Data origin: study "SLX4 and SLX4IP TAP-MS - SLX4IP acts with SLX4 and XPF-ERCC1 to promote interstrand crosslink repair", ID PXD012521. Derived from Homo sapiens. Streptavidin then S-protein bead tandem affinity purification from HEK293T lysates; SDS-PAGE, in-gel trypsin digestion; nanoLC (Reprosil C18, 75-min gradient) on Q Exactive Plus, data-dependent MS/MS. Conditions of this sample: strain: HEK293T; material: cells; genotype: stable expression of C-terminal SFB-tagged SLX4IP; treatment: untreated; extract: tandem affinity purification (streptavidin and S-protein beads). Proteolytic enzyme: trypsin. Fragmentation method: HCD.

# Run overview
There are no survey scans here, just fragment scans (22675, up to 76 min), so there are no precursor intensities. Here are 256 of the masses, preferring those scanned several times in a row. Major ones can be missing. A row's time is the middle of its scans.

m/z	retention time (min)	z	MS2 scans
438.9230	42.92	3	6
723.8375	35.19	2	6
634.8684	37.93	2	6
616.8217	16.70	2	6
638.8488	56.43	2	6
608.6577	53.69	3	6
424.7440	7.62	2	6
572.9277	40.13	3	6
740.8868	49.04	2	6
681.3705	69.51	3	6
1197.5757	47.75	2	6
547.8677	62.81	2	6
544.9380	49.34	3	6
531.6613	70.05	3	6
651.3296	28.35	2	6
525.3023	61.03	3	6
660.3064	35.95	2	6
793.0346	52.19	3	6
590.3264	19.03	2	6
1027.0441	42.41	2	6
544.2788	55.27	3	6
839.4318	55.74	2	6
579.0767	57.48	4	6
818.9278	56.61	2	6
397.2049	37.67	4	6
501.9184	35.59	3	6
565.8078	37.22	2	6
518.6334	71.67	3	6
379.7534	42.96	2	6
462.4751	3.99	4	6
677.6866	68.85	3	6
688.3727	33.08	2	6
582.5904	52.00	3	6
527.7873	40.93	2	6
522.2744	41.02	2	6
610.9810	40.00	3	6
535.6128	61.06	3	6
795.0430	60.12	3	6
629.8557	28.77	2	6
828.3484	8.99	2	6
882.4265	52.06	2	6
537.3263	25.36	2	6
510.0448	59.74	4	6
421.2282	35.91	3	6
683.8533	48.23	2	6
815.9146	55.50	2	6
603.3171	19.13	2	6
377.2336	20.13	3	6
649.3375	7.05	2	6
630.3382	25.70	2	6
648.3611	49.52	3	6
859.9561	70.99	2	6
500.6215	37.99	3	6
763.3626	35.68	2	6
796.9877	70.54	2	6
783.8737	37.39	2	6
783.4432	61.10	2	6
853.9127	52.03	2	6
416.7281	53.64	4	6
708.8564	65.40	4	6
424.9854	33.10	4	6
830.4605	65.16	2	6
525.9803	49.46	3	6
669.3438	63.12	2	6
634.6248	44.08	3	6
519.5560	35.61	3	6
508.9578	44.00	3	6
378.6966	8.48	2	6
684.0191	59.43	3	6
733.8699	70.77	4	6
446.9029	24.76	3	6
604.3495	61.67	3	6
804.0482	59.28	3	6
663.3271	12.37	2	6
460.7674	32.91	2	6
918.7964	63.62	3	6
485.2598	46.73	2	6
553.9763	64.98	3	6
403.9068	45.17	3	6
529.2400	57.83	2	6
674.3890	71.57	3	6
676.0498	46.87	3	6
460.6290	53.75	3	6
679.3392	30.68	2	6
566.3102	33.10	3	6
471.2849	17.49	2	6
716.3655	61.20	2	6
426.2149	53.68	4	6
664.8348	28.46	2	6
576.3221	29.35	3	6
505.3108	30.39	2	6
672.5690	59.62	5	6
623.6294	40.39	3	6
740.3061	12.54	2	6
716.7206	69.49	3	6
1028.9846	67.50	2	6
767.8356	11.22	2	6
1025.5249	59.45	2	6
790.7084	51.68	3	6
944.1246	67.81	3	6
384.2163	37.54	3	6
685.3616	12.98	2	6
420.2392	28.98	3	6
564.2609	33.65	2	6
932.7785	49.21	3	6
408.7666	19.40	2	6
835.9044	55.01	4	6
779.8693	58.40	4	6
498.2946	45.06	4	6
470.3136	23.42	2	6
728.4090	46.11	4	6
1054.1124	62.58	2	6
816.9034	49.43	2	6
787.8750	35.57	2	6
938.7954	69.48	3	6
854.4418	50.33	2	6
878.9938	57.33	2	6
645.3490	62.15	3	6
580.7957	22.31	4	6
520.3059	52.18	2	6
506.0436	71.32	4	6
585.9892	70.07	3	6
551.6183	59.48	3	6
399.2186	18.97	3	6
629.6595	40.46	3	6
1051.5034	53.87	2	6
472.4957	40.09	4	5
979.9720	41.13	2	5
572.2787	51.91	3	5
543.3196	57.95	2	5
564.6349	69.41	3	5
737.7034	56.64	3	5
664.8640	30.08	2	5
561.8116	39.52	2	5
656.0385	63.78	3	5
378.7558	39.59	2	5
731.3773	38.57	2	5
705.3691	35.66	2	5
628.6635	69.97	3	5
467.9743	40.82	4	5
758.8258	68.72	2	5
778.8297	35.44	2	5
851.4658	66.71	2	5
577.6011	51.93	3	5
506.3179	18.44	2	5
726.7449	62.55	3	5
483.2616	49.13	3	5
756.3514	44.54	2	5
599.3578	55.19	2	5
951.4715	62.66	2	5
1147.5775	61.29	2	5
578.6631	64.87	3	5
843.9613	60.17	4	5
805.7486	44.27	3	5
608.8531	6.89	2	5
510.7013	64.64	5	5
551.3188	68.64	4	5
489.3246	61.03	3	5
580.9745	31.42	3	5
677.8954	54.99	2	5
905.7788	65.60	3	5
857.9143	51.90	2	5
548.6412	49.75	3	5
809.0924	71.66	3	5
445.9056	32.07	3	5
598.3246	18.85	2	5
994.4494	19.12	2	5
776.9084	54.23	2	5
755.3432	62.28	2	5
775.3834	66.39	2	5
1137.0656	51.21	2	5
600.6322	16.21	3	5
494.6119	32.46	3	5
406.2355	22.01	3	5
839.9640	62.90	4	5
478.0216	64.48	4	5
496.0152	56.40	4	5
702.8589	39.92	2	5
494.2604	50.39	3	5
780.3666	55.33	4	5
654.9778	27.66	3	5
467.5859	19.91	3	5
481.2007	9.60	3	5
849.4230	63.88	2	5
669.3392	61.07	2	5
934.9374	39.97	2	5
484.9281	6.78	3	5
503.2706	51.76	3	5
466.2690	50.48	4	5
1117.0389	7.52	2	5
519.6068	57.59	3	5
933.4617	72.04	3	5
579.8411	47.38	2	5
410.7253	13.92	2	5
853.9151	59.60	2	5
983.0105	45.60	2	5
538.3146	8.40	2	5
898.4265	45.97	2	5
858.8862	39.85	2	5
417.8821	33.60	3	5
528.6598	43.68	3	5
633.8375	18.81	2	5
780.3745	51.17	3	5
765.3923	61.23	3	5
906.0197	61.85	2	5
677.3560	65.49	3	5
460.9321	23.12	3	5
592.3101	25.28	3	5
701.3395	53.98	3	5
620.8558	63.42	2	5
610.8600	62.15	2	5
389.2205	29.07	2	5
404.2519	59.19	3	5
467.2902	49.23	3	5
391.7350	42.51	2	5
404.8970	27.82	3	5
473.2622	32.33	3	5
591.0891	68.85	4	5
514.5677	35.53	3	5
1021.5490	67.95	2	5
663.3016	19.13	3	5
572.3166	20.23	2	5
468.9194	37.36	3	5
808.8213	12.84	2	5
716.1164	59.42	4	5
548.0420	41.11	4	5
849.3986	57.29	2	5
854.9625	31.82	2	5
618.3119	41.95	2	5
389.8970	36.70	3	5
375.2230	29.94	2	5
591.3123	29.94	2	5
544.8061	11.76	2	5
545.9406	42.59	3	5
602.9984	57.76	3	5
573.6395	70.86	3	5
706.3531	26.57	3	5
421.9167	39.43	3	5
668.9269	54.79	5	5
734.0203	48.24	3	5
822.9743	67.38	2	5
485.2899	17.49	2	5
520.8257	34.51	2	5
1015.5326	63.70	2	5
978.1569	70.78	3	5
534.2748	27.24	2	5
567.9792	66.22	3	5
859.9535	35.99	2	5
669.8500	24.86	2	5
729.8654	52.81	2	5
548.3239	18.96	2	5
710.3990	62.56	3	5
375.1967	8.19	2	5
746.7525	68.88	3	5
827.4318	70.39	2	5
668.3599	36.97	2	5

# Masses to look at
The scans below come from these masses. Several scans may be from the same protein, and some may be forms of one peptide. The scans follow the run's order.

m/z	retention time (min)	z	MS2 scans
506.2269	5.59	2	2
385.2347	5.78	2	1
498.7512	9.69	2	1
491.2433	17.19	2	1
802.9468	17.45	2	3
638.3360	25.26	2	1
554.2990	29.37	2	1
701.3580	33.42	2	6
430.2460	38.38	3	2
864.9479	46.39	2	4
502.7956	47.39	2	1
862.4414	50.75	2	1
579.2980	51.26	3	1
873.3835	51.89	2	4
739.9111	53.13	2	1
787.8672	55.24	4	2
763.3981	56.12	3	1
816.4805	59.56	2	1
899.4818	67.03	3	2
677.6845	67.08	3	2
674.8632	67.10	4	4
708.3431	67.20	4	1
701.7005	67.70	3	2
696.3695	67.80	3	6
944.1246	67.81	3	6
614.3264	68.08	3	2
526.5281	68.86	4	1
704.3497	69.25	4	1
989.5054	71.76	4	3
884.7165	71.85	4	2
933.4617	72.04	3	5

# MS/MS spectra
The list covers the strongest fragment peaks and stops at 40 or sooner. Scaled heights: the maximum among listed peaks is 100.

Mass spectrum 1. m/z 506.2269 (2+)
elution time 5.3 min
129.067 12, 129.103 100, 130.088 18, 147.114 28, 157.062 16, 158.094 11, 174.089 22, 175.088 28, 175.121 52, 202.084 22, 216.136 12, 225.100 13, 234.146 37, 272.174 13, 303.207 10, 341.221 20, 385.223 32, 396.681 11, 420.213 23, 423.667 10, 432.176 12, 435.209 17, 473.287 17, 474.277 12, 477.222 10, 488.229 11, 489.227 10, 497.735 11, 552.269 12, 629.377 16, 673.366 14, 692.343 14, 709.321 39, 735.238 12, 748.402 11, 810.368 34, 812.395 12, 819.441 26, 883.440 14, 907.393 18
Sequence: NSTW(ox)SGESK
Reliability: 75%
Alternatives: other (confidence 25%)
From: Nucleolin (NCL, P19338), if the peptide is right
Fragment annotation: [(129.103, "y1-H2O"), (709.321, "y6"), (234.146, "y2"), (810.368, "y7"), (147.114, "y1"), (420.213, "y4"), (202.084, "b2"), (174.089, "a2"), (130.088, "y1-NH3"), (216.136, "y2-H2O"), (396.681, "y7-H2O(2+)")]

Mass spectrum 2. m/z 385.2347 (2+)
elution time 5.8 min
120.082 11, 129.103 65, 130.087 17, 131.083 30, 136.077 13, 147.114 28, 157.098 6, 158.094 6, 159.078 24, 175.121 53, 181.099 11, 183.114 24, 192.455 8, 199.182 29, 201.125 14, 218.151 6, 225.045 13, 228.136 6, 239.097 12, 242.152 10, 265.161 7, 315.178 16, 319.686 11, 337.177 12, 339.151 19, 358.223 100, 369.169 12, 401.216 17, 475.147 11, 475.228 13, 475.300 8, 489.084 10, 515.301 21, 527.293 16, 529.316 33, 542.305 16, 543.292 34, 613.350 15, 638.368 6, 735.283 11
Sequence: LLDVPGR
Reliability: 90%
From: Transcription factor Gibbin (AHDC1, Q5TGY3)
Fragment annotation: [(175.121, "y1"), (543.292, "y5"), (199.182, "a2"), (319.686, "y6-H2O(2+)"), (158.094, "y1-NH3"), (638.368, "y6-H2O")]

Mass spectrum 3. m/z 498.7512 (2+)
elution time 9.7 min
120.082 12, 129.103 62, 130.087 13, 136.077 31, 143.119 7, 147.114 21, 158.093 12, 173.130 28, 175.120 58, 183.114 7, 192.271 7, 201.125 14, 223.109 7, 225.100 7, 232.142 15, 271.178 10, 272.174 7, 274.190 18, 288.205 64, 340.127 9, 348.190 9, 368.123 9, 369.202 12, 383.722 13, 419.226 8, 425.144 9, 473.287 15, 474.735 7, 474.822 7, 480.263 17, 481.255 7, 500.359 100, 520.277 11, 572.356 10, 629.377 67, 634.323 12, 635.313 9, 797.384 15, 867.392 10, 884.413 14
Sequence: (fo)-DSHGVAQVR
Reliability: 60%
Alternatives: DS(fo)HGVAQVR (confidence 30%); other (confidence 10%)
From: Small ribosomal subunit protein uS15 (RPS13, P62277)
Fragment annotation, assuming the first: [(629.377, "y6"), (175.120, "y1"), (274.190, "y2"), (473.287, "y4"), (383.722, "y7(2+)"), (158.093, "y1-NH3"), (572.356, "y5"), (368.123, "b3"), (340.127, "a3"), (425.144, "b4")]

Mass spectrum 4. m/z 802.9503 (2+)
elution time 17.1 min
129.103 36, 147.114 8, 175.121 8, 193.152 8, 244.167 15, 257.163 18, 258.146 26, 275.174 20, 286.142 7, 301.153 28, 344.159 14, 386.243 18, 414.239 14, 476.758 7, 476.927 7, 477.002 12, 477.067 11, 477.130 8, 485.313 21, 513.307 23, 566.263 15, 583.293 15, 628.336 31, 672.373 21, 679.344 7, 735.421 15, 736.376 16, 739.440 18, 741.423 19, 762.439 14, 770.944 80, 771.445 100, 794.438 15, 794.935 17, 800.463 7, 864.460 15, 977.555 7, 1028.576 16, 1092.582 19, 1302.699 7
Sequence: KGDIVDIKGM(ox)GTVQK
Reliability: 99%
From: Large ribosomal subunit protein eL21 (RPL21, P46778)
Fragment annotation: [(771.445, "precursor-CH4SO(2+) M+1"), (770.944, "precursor-CH4SO(2+)"), (129.103, "y1-H2O"), (628.336, "b6"), (301.153, "b3"), (258.146, "y2-NH3"), (513.307, "b5"), (672.373, "y7-CH4SO"), (485.313, "a5"), (275.174, "y2"), (741.423, "b7"), (1092.582, "y10"), (257.163, "y2-H2O"), (386.243, "a4"), (794.935, "precursor-NH3(2+) M+1"), (736.376, "y7"), (1028.576, "y10-CH4SO"), (864.460, "y8"), (794.438, "precursor-NH3(2+)"), (414.239, "b4"), (147.114, "y1"), (286.142, "int GDI"), (977.555, "y9"), (679.344, "y6")]

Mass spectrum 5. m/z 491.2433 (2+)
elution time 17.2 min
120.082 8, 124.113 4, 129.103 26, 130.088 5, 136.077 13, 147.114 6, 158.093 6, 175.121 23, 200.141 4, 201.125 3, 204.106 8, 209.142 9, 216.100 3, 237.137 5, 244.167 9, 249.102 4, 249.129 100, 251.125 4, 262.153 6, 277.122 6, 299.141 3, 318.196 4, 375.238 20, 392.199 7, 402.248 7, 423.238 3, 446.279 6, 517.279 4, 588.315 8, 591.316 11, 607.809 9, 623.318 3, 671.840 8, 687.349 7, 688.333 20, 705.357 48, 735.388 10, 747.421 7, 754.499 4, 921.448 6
Sequence: M(diox)INTDLSR
Reliability: 85%
Alternatives: other (confidence 15%)
From: Large ribosomal subunit protein uL4 (RPL4, P36578)
Fragment annotation: [(249.129, "a2"), (705.357, "y6"), (175.121, "y1"), (688.333, "y6-NH3"), (375.238, "y3"), (591.316, "y5"), (687.349, "y6-H2O"), (277.122, "b2"), (158.093, "y1-NH3"), (262.153, "y2"), (216.100, "int NT"), (201.125, "int LS")]

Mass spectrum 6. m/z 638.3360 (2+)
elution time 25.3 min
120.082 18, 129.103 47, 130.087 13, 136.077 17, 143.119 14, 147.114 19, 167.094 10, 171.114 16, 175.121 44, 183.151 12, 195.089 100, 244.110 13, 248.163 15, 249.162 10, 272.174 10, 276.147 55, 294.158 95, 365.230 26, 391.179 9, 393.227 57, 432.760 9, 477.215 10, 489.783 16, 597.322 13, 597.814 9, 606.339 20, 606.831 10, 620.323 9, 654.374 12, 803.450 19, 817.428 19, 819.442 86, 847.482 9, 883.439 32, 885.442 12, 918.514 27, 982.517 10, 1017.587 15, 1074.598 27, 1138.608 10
Sequence: HGVVPLATYM(diox)R
Reliability: 80%
Alternatives: other (confidence 20%)
From: Large ribosomal subunit protein eL21 (RPL21, P46778), if the peptide is right
Fragment annotation: [(195.089, "b2"), (294.158, "b3"), (393.227, "b4"), (276.147, "b3-H2O"), (175.121, "y1"), (883.439, "y7"), (365.230, "a4"), (136.077, "Imm-Y"), (982.517, "y8"), (1138.608, "y10"), (167.094, "a2")]

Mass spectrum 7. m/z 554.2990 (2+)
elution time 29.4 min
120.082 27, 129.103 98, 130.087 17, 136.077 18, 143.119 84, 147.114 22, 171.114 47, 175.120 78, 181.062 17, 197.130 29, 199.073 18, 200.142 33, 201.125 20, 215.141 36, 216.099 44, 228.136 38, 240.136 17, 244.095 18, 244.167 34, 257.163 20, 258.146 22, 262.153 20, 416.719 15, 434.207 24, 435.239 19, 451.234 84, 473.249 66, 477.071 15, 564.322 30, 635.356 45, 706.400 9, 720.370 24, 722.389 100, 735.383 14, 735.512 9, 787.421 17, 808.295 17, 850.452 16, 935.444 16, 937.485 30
Sequence: GLSQSALP(ox)YR
Reliability: 75%
Alternatives: other (confidence 25%)
From: Small ribosomal subunit protein uS15 (RPS13, P62277), if the peptide is right
Fragment annotation: [(722.389, "y6"), (143.119, "a2"), (451.234, "y3"), (175.120, "y1"), (171.114, "b2"), (635.356, "y5"), (216.099, "int SQ"), (937.485, "y8"), (564.322, "y4"), (434.207, "y3-NH3"), (258.146, "b3"), (201.125, "int LS"), (136.077, "Imm-Y"), (240.136, "b3-H2O"), (850.452, "y7"), (416.719, "y7-H2O(2+)")]

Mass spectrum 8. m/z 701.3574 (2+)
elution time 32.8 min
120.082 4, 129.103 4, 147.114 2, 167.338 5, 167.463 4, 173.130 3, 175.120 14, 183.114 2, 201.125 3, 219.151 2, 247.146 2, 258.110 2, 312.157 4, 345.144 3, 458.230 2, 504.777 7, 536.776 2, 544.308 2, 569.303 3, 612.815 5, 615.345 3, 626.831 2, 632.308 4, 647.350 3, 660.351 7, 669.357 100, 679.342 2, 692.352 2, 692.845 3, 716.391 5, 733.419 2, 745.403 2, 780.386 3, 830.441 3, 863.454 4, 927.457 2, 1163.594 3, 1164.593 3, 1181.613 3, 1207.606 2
Sequence: ISEQFTAM(ox)FRR
Reliability: 90%
From: Tubulin beta-4B chain (TUBB4B, P68371) (or a close relative)
Fragment annotation: [(175.120, "y1"), (312.157, "b3-H2O"), (120.082, "Imm-F"), (201.125, "b2"), (173.130, "a2"), (692.845, "precursor-NH3(2+)"), (780.386, "y6-NH3"), (679.342, "y5-NH3"), (536.776, "y8(2+)"), (183.114, "b2-H2O"), (927.457, "y7-NH3"), (692.352, "precursor-H2O(2+)"), (458.230, "b4")]

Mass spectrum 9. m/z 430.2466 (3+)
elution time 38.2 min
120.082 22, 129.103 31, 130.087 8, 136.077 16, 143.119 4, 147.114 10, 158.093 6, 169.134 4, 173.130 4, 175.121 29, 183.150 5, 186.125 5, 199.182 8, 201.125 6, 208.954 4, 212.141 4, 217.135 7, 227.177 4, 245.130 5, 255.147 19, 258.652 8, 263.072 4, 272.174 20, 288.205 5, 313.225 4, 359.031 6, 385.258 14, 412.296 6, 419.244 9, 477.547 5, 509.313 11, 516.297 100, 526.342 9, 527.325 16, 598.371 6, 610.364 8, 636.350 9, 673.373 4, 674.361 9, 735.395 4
Sequence: KLAVN(deam)M(ox)VPFPR
Reliability: 95%
From: Tubulin beta-4B chain (TUBB4B, P68371) (or a close relative)
Fragment annotation: [(516.297, "y4"), (175.121, "y1"), (120.082, "Imm-F"), (272.174, "y2"), (255.147, "y2-NH3"), (527.325, "b5"), (509.313, "b5-H2O"), (419.244, "y3"), (674.361, "b6"), (610.364, "b6-CH4SO"), (258.652, "y4(2+)"), (217.135, "int PF-CO"), (412.296, "b4"), (158.093, "y1-NH3"), (245.130, "int PF"), (313.225, "b3"), (263.072, "int N(deam)M(ox)")]

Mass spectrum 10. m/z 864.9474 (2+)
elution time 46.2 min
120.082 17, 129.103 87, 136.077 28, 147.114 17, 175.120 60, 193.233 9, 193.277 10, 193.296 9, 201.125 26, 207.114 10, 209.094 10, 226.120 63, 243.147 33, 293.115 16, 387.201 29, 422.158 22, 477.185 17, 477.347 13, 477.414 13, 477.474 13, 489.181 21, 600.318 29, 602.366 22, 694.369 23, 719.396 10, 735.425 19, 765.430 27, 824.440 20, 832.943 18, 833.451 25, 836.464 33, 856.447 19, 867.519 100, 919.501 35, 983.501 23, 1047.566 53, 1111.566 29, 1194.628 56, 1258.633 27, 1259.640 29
Sequence: EVNKFQM(ox)AYSNLLR
Reliability: 99%
From: Signal recognition particle 14 kDa protein (SRP14, P37108)
Fragment annotation: [(175.120, "y1"), (1194.628, "y10-CH4SO"), (1047.566, "y9-CH4SO"), (919.501, "y8-CH4SO"), (836.464, "y7"), (1111.566, "y9"), (1259.640, "y10 M+1"), (600.318, "b5-H2O"), (136.077, "Imm-Y"), (765.430, "y6"), (1258.633, "y10"), (201.125, "a2"), (833.451, "precursor-CH4SO(2+) M+1"), (983.501, "y8"), (602.366, "y5"), (832.943, "precursor-CH4SO(2+)"), (120.082, "Imm-F")]

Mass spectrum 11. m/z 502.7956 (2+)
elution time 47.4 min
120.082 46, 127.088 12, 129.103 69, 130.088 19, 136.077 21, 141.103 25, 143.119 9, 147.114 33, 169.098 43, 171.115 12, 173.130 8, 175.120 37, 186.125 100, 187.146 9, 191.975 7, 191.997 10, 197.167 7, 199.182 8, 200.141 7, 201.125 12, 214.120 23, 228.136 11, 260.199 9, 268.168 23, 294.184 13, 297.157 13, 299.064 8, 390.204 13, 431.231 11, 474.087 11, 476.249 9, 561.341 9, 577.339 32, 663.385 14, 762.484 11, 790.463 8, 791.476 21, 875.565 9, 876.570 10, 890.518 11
Sequence: NVTLP(ox)AVFK
Reliability: 70%
Alternatives: other (confidence 30%)
From: Large ribosomal subunit protein uL4 (RPL4, P36578), if the peptide is right
Fragment annotation: [(186.125, "a2"), (129.103, "y1-H2O"), (120.082, "Imm-F"), (147.114, "y1"), (577.339, "y5"), (214.120, "b2"), (791.476, "y7"), (130.088, "y1-NH3"), (297.157, "b3-H2O"), (294.184, "y2"), (201.125, "int VT"), (171.115, "int AV"), (431.231, "int P(ox)AVF"), (143.119, "int AV-CO"), (173.130, "int VT-CO")]

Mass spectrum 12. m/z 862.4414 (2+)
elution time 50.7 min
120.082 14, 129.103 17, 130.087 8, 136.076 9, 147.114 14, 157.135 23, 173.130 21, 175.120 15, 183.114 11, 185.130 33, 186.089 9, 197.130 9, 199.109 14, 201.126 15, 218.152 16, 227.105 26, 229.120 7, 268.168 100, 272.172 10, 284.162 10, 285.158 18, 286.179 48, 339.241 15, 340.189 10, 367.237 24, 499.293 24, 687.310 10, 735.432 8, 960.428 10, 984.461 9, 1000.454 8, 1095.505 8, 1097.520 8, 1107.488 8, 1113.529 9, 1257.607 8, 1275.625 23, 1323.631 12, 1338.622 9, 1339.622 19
Sequence: ALTVPELTQQM(diox)FDAK
Reliability: 80%
Alternatives: other (confidence 20%)
From: Tubulin beta-4B chain (TUBB4B, P68371) (or a close relative), if the peptide is right
Fragment annotation: [(268.168, "b3-H2O"), (286.179, "b3"), (185.130, "b2"), (227.105, "int PE"), (367.237, "b4-H2O"), (157.135, "a2"), (1339.622, "y11"), (129.103, "y1-H2O"), (218.152, "y2"), (201.126, "y2-NH3"), (147.114, "y1"), (199.109, "int PE-CO"), (120.082, "Imm-F"), (340.189, "int PEL"), (197.130, "int VP"), (1113.529, "y9"), (130.087, "y1-NH3"), (1000.454, "y8")]

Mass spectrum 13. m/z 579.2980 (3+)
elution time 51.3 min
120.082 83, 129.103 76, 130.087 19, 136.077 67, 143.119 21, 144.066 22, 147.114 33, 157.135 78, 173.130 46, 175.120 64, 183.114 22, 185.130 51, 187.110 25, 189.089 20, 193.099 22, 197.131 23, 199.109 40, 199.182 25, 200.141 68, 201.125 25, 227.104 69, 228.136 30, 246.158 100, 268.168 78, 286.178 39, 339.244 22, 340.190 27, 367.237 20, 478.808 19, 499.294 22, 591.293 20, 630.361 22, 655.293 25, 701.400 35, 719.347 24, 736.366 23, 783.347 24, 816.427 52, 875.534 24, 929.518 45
Sequence: ALTVPELTQQM(ox)FDAR
Reliability: 90%
From: Tubulin beta-6 chain (TUBB6, Q9BUF5)
Fragment annotation: [(246.158, "y2"), (120.082, "Imm-F"), (268.168, "b3-H2O"), (157.135, "a2"), (175.120, "y1"), (185.130, "b2"), (286.178, "b3"), (340.190, "int PEL"), (655.293, "y5"), (783.347, "y6"), (591.293, "y5-CH4SO"), (367.237, "b4-H2O")]

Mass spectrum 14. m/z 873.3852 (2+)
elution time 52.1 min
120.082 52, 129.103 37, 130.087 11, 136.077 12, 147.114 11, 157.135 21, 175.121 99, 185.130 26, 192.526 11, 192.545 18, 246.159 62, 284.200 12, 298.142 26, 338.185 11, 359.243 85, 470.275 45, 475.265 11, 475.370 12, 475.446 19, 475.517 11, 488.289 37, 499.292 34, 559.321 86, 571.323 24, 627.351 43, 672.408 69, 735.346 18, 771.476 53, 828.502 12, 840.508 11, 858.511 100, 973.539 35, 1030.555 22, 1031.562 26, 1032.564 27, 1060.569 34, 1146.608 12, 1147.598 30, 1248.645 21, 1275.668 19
Sequence: not identified

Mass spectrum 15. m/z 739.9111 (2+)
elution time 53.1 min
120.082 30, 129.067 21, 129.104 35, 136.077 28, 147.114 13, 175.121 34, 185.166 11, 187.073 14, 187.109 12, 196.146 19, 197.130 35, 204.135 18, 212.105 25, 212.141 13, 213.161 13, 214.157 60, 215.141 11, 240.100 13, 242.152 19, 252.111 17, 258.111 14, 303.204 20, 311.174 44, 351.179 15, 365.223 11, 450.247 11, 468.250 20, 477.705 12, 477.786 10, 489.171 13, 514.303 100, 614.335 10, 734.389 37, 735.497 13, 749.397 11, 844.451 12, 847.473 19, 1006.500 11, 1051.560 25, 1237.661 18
Sequence: QISVGFIGYPNVGK
Reliability: 99%
From: Nucleolar GTP-binding protein 2 (GNL2, Q13823)
Fragment annotation: [(514.303, "y5"), (214.157, "a2"), (311.174, "b3-H2O"), (734.389, "y7"), (129.104, "y1-H2O"), (120.082, "Imm-F"), (136.077, "Imm-Y"), (212.105, "int PN"), (1051.560, "y10"), (468.250, "b5-NH3"), (303.204, "y3"), (847.473, "y8"), (242.152, "b2"), (1237.661, "y12"), (204.135, "y2"), (147.114, "y1"), (187.109, "y2-NH3"), (614.335, "b6-H2O")]

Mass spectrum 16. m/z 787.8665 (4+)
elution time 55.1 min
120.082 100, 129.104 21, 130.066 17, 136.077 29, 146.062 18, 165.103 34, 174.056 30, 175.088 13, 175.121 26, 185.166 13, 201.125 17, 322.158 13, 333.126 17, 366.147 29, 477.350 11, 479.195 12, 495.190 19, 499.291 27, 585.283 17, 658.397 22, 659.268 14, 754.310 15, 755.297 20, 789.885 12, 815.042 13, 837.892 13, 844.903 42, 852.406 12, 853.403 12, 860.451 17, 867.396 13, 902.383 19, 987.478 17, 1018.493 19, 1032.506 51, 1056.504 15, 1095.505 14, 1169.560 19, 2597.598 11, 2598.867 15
Sequence: FW(diox)EVISDEHGIDPTGTYHGDSDLQLER
Reliability: 40%
Alternatives: other (confidence 60%)
From: Tubulin beta-4B chain (TUBB4B, P68371) (or a close relative), if the peptide is right
Fragment annotation: [(120.082, "Imm-F"), (1032.506, "y9"), (844.903, "y15(2+)"), (366.147, "b2"), (136.077, "Imm-Y"), (175.121, "y1"), (658.397, "y5"), (495.190, "b3"), (1169.560, "y10"), (585.283, "y10(2+)"), (201.125, "int IS"), (987.478, "y18(2+)"), (860.451, "y7"), (852.406, "y23(3+)")]

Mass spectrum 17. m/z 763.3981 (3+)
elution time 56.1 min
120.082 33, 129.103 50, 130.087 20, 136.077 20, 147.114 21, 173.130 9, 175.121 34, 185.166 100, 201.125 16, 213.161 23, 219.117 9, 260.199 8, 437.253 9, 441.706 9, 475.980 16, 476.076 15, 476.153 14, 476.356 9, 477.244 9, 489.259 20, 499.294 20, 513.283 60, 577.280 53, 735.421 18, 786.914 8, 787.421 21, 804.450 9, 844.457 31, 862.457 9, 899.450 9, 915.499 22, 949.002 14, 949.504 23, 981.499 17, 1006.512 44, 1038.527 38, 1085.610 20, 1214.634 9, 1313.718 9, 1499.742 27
Sequence: VIDSSDVVVQVLDARDPM(ox)GTR
Reliability: 35%
Alternatives: VIDSSDVVVQVLDARDP(ox)MGTR (confidence 5%); other (confidence 60%)
From: Nucleolar GTP-binding protein 2 (GNL2, Q13823), if the peptide is right
Fragment annotation, assuming the first: [(185.166, "a2"), (577.280, "y5"), (175.121, "y1"), (213.161, "b2"), (786.914, "y14(2+)")]

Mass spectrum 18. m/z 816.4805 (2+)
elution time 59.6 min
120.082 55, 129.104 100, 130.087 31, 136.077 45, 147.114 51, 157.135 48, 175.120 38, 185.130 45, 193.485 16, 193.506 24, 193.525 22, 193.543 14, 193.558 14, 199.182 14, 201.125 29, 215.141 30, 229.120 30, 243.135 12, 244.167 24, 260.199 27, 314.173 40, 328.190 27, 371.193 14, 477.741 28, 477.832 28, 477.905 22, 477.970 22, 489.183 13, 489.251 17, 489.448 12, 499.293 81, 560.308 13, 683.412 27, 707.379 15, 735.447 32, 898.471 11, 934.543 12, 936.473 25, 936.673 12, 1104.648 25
Sequence: ALELTGLKVFGNEIK
Reliability: 99%
From: Nucleolin (NCL, P19338)
Fragment annotation: [(129.104, "y1-H2O"), (120.082, "Imm-F"), (147.114, "y1"), (157.135, "a2"), (185.130, "b2"), (314.173, "b3"), (130.087, "y1-NH3"), (260.199, "y2"), (1104.648, "y10"), (707.379, "y6"), (560.308, "y5"), (934.543, "y8")]

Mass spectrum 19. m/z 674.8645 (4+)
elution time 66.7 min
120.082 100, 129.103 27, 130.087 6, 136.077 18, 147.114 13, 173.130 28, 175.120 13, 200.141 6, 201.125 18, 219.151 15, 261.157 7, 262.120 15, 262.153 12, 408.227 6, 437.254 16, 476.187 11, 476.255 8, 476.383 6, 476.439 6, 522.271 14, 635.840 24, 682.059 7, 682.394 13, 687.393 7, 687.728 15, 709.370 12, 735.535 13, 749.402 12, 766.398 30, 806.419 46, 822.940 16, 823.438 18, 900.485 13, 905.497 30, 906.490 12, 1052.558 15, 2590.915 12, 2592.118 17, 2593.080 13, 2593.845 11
Sequence: KQKVEGTEPTTAFNLFVGNLNFNK
Reliability: 99%
From: Nucleolin (NCL, P19338)
Fragment annotation: [(120.082, "Imm-F"), (806.419, "y7"), (905.497, "y8"), (766.398, "b14(2+)"), (129.103, "y1-H2O"), (635.840, "b12(2+)"), (823.438, "b15(2+) M+1"), (822.940, "b15(2+)"), (262.120, "int FN"), (1052.558, "y9"), (522.271, "y4"), (147.114, "y1"), (900.485, "b8"), (749.402, "y6"), (709.370, "b13(2+)"), (261.157, "y2"), (408.227, "y3"), (130.087, "y1-NH3")]

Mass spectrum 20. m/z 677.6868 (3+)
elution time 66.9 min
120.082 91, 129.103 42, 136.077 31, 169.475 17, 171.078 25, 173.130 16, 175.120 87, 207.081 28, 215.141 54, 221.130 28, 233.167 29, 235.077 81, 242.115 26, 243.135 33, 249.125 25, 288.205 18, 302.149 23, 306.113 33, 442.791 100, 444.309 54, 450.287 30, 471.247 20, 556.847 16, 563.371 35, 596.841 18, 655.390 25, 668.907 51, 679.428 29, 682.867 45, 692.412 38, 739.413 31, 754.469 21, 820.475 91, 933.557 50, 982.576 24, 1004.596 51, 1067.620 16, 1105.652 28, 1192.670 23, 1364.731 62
Sequence: M(ox)SATFIGN(deam)STAIQELFKR
Reliability: 98%
From: Tubulin beta-4B chain (TUBB4B, P68371) (or a close relative)
Fragment annotation: [(120.082, "Imm-F"), (820.475, "y6"), (175.120, "y1"), (235.077, "b2"), (1364.731, "y12"), (215.141, "int EL-CO"), (1004.596, "y8"), (933.557, "y7"), (682.867, "y12(2+)"), (692.412, "y5"), (563.371, "y4"), (243.135, "int EL"), (306.113, "b3"), (739.413, "y13(2+)"), (450.287, "y3"), (1105.652, "y9"), (221.130, "int TF-CO"), (207.081, "a2"), (242.115, "b3-CH4SO"), (171.078, "b2-CH4SO"), (249.125, "int TF"), (1192.670, "y10"), (596.841, "y10(2+)")]

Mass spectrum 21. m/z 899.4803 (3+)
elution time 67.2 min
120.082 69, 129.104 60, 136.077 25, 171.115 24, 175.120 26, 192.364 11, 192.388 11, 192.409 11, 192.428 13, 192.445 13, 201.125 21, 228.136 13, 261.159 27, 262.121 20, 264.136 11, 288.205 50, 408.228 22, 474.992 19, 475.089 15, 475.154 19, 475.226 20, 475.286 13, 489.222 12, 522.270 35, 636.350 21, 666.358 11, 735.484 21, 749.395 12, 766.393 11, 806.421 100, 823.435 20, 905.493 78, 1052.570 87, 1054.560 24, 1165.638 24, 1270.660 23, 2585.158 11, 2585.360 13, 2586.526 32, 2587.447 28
The same neutral mass as scan 19, in a different charge state and at about the same time. Recurring here: scan 19's b14(2+), y2, y3, y4, y6, y7, y8 and y9.
Sequence: KQKVEGTEPTTAFNLFVGNLNFNK
Reliability: 90%
From: Nucleolin (NCL, P19338)
Fragment annotation: [(806.421, "y7"), (1052.570, "y9"), (905.493, "y8"), (120.082, "Imm-F"), (129.104, "y1-H2O"), (522.270, "y4"), (261.159, "y2"), (1165.638, "y10"), (1270.660, "b12"), (408.228, "y3"), (262.121, "int FN"), (228.136, "int NL"), (749.395, "y6"), (766.393, "b14(2+)")]

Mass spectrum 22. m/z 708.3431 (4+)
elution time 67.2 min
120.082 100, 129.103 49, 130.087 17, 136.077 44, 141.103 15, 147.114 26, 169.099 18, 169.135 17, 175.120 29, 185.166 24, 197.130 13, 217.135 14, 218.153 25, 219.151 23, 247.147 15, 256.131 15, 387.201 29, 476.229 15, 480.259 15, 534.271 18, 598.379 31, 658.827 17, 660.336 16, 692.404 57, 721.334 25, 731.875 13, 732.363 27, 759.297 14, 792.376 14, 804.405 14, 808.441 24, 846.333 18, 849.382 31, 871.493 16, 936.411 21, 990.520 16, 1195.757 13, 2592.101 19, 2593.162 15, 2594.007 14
Sequence: SGPFGQIFRPDNFVFGQSGAGNNW(diox)AK
Reliability: 35%
Alternatives: other (confidence 65%)
From: Tubulin beta-4B chain (TUBB4B, P68371) (or a close relative), if the peptide is right
Fragment annotation: [(120.082, "Imm-F"), (129.103, "y1-H2O"), (849.382, "y8"), (732.363, "b13(2+)"), (147.114, "y1"), (721.334, "y6"), (218.153, "y2"), (936.411, "y9"), (658.827, "b12(2+)"), (130.087, "y1-NH3"), (990.520, "b9"), (792.376, "y7")]

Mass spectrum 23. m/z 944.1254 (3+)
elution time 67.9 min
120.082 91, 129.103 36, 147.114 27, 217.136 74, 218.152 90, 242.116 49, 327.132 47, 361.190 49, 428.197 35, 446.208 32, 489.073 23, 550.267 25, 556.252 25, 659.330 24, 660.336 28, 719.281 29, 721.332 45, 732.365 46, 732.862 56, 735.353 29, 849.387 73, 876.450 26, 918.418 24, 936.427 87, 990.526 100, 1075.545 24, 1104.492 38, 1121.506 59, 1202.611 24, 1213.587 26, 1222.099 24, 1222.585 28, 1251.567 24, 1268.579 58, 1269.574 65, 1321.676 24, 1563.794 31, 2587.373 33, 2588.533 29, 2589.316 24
Sequence: SGPFGQIFRPDNFVFGQSGAGNNW(diox)AK
Reliability: 85%
Alternatives: other (confidence 15%)
From: Tubulin beta-4B chain (TUBB4B, P68371) (or a close relative)
Fragment annotation: [(990.526, "b9"), (120.082, "Imm-F"), (218.152, "y2"), (936.427, "y9"), (849.387, "y8"), (1269.574, "y12 M+1"), (1121.506, "y11"), (1268.579, "y12"), (732.862, "b13(2+) M+1"), (242.116, "b3"), (361.190, "int NFV"), (327.132, "int PDN"), (732.365, "b13(2+)"), (721.332, "y6"), (129.103, "y1-H2O"), (428.197, "b5-H2O"), (446.208, "b5"), (147.114, "y1"), (556.252, "b6-H2O"), (550.267, "y4"), (918.418, "y9-H2O"), (1202.611, "b11")]

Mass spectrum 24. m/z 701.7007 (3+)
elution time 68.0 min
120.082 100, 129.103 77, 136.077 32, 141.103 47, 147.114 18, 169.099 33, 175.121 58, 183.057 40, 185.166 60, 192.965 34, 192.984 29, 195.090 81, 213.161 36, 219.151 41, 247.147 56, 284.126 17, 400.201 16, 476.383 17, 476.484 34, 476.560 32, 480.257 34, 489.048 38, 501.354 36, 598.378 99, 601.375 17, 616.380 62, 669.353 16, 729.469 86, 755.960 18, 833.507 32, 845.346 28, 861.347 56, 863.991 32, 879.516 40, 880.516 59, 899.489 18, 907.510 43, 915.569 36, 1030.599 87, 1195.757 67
Sequence: no peptide assigned

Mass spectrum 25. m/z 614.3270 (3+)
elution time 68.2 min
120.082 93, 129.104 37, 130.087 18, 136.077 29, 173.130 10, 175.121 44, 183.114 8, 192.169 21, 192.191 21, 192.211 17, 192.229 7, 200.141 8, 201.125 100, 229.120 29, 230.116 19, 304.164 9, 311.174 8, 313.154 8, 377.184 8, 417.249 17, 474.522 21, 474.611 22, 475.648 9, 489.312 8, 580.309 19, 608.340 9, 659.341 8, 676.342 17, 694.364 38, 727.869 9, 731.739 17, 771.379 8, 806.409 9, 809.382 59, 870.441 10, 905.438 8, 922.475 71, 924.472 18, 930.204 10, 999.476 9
Sequence: TTQVTQFILDNYIER
Reliability: 99%
From: ATP-dependent DNA/RNA helicase DHX36 (DHX36, Q9H2U1)
Fragment annotation: [(201.125, "int VT"), (120.082, "Imm-F"), (922.475, "y7"), (809.382, "y6"), (175.121, "y1"), (694.364, "y5"), (229.120, "int LD"), (136.077, "Imm-Y"), (230.116, "int TQ"), (580.309, "y4"), (417.249, "y3"), (676.342, "y5-H2O"), (173.130, "int VT-CO"), (304.164, "y2"), (806.409, "b7"), (313.154, "b3-H2O"), (377.184, "int TQF"), (659.341, "b6"), (905.438, "y7-NH3"), (183.114, "int VT-H2O")]

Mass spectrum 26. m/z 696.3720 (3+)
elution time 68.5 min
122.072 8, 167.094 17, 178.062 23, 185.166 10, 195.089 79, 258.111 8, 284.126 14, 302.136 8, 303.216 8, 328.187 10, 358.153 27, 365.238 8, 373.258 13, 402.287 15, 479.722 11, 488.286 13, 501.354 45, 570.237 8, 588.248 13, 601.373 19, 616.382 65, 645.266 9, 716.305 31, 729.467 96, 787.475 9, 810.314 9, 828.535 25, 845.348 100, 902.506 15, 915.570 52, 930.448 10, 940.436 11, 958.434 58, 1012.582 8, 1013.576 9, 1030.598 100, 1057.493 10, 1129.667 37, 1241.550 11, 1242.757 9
Sequence: GHYTEGAELVDSVLDVVRK
Reliability: 99%
From: Tubulin beta-4B chain (TUBB4B, P68371) (or a close relative)
Fragment annotation: [(845.348, "b8"), (1030.598, "y9"), (729.467, "y6"), (195.089, "b2"), (616.382, "y5"), (958.434, "b9"), (915.570, "y8"), (501.354, "y4"), (1129.667, "y10"), (716.305, "b7"), (358.153, "b3"), (828.535, "y7"), (167.094, "a2"), (402.287, "y3"), (284.126, "int VDS-H2O"), (588.248, "b5"), (479.722, "b9(2+)"), (1241.550, "b12-H2O"), (328.187, "int LVD"), (1013.576, "y9-NH3"), (1242.757, "y11"), (645.266, "b6"), (570.237, "b5-H2O"), (365.238, "y6(2+)"), (303.216, "y2"), (258.111, "int EGA"), (302.136, "int VDS"), (1012.582, "y9-H2O")]

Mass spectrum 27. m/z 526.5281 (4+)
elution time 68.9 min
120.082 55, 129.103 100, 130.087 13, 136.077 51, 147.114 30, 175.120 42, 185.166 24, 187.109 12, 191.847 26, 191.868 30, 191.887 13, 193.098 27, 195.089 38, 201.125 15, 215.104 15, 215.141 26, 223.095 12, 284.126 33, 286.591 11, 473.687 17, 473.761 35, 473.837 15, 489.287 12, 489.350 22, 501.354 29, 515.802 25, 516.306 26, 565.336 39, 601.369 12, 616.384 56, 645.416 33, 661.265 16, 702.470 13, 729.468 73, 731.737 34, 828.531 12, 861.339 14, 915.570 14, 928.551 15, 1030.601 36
Sequence: unknown

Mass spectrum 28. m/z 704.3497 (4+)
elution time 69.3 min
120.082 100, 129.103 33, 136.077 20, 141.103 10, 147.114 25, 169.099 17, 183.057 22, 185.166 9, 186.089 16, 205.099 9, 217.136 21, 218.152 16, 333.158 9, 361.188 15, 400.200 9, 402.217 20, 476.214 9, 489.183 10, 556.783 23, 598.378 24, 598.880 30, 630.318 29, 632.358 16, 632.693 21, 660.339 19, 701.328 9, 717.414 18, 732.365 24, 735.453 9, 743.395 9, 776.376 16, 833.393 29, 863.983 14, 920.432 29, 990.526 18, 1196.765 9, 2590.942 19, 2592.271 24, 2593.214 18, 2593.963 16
Sequence: SGPFGQIFRPDNFVFGQSGAGNNW(ox)AK
Reliability: 35%
Alternatives: other (confidence 65%)
From: Tubulin beta-4B chain (TUBB4B, P68371) (or a close relative), if the peptide is right
Fragment annotation: [(120.082, "Imm-F"), (129.103, "y1-H2O"), (833.393, "y8"), (920.432, "y9"), (147.114, "y1"), (732.365, "b13(2+)"), (402.217, "y3-H2O"), (990.526, "b9"), (186.089, "int GAG"), (776.376, "y7"), (218.152, "y2"), (361.188, "int NFV"), (333.158, "int FGQ")]

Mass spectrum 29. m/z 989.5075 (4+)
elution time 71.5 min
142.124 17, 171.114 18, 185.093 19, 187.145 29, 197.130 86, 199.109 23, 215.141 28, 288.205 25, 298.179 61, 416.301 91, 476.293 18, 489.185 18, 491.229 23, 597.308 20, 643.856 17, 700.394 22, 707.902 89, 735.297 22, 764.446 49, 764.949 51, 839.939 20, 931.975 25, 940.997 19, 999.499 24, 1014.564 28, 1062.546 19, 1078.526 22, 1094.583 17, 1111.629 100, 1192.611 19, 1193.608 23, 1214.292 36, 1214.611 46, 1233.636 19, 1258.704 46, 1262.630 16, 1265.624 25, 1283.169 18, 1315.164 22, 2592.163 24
Sequence: LTTPTYGDLNHLVSATMSGVTTS(ph)LRFPGQLNADLRK
Reliability: 35%
Alternatives: LTTPTYGDLNHLVSATMS(ph)GVTTSLRFPGQLNADLRK (confidence 25%); LTTPTYGDLNHLVS(ph)ATMSGVTTSLRFPGQLNADLRK (confidence 15%); LTTPTYGDLNHLVSAT(ph)MSGVTTSLRFPGQLNADLRK (confidence 5%); other (confidence 20%)
From: Tubulin beta-6 chain (TUBB6, Q9BUF5), if the peptide is right
Fragment annotation, assuming the first: [(1111.629, "y10"), (416.301, "y3"), (707.902, "y12(2+)"), (197.130, "b2-H2O"), (298.179, "b3-H2O"), (764.949, "y13(2+) M+1"), (764.446, "y13(2+)"), (1258.704, "y11"), (187.145, "a2"), (1014.564, "y9"), (215.141, "b2"), (1265.624, "y23(2+)"), (199.109, "int TP"), (1315.164, "y24(2+)"), (171.114, "int TP-CO")]

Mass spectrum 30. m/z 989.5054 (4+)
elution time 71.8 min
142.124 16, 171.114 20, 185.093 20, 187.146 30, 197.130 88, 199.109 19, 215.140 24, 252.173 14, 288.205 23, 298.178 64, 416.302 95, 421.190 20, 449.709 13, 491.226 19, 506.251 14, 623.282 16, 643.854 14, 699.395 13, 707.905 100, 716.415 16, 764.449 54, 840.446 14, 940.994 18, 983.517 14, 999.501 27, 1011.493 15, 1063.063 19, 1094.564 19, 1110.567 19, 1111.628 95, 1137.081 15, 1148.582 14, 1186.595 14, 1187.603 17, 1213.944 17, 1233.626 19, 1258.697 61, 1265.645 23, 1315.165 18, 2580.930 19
Sequence: LTTPTYGDLNHLVSATMSGVTTS(ph)LRFPGQLNADLRK
Reliability: 45%
Alternatives: LTTPTYGDLNHLVSATMS(ph)GVTTSLRFPGQLNADLRK (confidence 30%); other (confidence 25%)
From: Tubulin beta-6 chain (TUBB6, Q9BUF5), if the peptide is right
Fragment annotation, assuming the first: [(707.905, "y12(2+)"), (416.302, "y3"), (1111.628, "y10"), (197.130, "b2-H2O"), (298.178, "b3-H2O"), (1258.697, "y11"), (764.449, "y13(2+)"), (187.146, "a2"), (215.140, "b2"), (1265.645, "y23(2+)"), (171.114, "int TP-CO"), (199.109, "int TP"), (1315.165, "y24(2+)"), (1213.944, "y33(3+)"), (716.415, "y6"), (1186.595, "y21(2+)"), (699.395, "y12-NH3(2+)")]

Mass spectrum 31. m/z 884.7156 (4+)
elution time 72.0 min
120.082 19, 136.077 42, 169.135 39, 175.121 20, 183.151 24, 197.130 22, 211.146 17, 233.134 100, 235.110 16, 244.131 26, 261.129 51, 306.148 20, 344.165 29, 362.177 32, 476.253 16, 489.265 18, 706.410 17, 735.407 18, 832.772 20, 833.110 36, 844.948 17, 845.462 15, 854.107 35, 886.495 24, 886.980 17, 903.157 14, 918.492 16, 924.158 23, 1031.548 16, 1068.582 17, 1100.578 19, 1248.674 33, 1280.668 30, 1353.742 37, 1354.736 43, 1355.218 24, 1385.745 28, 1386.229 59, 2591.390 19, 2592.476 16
Sequence: M(ox)ITAAYVPLPTYHNLFPDSM(ox)TATQLLVPSRR
Reliability: 60%
Alternatives: other (confidence 40%)
From: RNA-binding protein 39 (RBM39, Q14498), if the peptide is right
Fragment annotation: [(233.134, "a2"), (261.129, "b2"), (136.077, "Imm-Y"), (1353.742, "y24-CH4SO(2+)"), (854.107, "y22(3+)"), (362.177, "b3"), (1280.668, "y22(2+)"), (344.165, "b3-H2O"), (1385.745, "y24(2+)"), (244.131, "int TAA"), (924.158, "y24(3+)"), (197.130, "b2-CH4SO"), (306.148, "int AAY"), (175.121, "y1"), (120.082, "Imm-F"), (1031.548, "y18(2+)")]

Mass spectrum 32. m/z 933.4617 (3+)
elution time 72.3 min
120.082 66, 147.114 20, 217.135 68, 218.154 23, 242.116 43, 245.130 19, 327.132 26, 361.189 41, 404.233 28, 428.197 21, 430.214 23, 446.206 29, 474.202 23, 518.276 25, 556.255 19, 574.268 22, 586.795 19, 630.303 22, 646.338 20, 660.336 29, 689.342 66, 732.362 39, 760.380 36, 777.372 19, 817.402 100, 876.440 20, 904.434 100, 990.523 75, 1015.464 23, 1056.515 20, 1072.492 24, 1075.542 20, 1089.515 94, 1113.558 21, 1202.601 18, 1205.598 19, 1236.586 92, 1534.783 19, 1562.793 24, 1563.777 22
Against scan 23, the neutral mass is about 31.99 Da lighter. Recurring here: scan 23's b3, b5, b9, b11, b13(2+), y1 and y2. Moved by the same mass: scan 23's y4 to 518.276, y6 to 689.342, y8 to 817.402, y9 to 904.434, y11 to 1089.515.
Sequence: SGPFGQIFRPDNFVFGQSGAGNNWAK
Reliability: 99%
From: Tubulin beta-4B chain (TUBB4B, P68371) (or a close relative)
Fragment annotation: [(904.434, "y9"), (817.402, "y8"), (1089.515, "y11"), (1236.586, "y12"), (990.523, "b9"), (217.135, "int PF-CO"), (120.082, "Imm-F"), (689.342, "y6"), (242.116, "b3"), (361.189, "int NFV"), (732.362, "b13(2+)"), (760.380, "y7"), (446.206, "b5"), (404.233, "y3"), (327.132, "int PDN"), (518.276, "y4"), (1562.793, "b14"), (1072.492, "y11-NH3"), (218.154, "y2"), (474.202, "int PDNF"), (1015.464, "y10-NH3"), (430.214, "int PFGQ"), (574.268, "b6"), (428.197, "b5-H2O"), (1056.515, "y19(2+)"), (147.114, "y1"), (1205.598, "y22(2+)"), (245.130, "int PF"), (1534.783, "a14"), (556.255, "b6-H2O"), (1202.601, "b11")]

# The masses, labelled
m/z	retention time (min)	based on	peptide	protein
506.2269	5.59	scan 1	NSTW(ox)SGESK (uncertain)	NCL, if the peptide is right
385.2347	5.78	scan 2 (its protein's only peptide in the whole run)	LLDVPGR	AHDC1 (rests on one peptide)
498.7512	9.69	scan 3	(fo)-DSHGVAQVR (site uncertain)	RPS13
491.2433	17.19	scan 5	M(diox)INTDLSR	RPL4
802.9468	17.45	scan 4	KGDIVDIKGM(ox)GTVQK	RPL21
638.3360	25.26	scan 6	HGVVPLATYM(diox)R (uncertain)	RPL21, if the peptide is right
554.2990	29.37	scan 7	GLSQSALP(ox)YR (uncertain)	RPS13, if the peptide is right
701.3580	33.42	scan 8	ISEQFTAM(ox)FRR	TUBB4B (or a close relative)
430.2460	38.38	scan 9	KLAVN(deam)M(ox)VPFPR	TUBB4B (or a close relative)
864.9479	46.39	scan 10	EVNKFQM(ox)AYSNLLR	SRP14
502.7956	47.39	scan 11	NVTLP(ox)AVFK (uncertain)	RPL4, if the peptide is right
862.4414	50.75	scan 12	ALTVPELTQQM(diox)FDAK (uncertain)	TUBB4B (or a close relative), if the peptide is right
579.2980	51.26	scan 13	ALTVPELTQQM(ox)FDAR	TUBB6
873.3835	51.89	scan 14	unassigned	-
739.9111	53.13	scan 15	QISVGFIGYPNVGK	GNL2
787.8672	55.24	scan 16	FW(diox)EVISDEHGIDPTGTYHGDSDLQLER (only a guess)	TUBB4B (or a close relative), if the peptide is right
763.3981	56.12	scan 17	VIDSSDVVVQVLDARDPM(ox)GTR (only a guess)	GNL2, if the peptide is right
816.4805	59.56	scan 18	ALELTGLKVFGNEIK	NCL
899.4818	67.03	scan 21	KQKVEGTEPTTAFNLFVGNLNFNK	NCL
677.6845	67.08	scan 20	M(ox)SATFIGN(deam)STAIQELFKR	TUBB4B (or a close relative)
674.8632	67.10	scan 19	KQKVEGTEPTTAFNLFVGNLNFNK	NCL
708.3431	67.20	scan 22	SGPFGQIFRPDNFVFGQSGAGNNW(diox)AK (only a guess)	TUBB4B (or a close relative), if the peptide is right
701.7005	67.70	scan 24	unassigned	-
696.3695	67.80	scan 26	GHYTEGAELVDSVLDVVRK	TUBB4B (or a close relative)
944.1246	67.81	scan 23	SGPFGQIFRPDNFVFGQSGAGNNW(diox)AK	TUBB4B (or a close relative)
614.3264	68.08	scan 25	TTQVTQFILDNYIER	DHX36
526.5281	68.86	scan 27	unassigned	-
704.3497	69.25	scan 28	SGPFGQIFRPDNFVFGQSGAGNNW(ox)AK (only a guess)	TUBB4B (or a close relative), if the peptide is right
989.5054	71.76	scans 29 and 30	LTTPTYGDLNHLVSATMSGVTTS(ph)LRFPGQLNADLRK (only a guess)	TUBB6, if the peptide is right
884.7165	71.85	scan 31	M(ox)ITAAYVPLPTYHNLFPDSM(ox)TATQLLVPSRR (uncertain)	RBM39, if the peptide is right
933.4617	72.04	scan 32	SGPFGQIFRPDNFVFGQSGAGNNWAK	TUBB4B (or a close relative)

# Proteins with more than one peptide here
- Scans 8, 9, 20, 23, 26 and 32: 5 peptides of Tubulin beta-4B chain (TUBB4B, P68371). These scans cover residues 78-122, 252-262 and 363-391 of its 445 residues. Each could also come from a close relative. Scans 12, 16, 22 and 28 may belong here too.
- Scans 18, 19 and 21: 2 peptides of Nucleolin (NCL, P19338). These scans cover residues 295-318 and 363-377 of its 710 residues. Scan 1 may belong here too.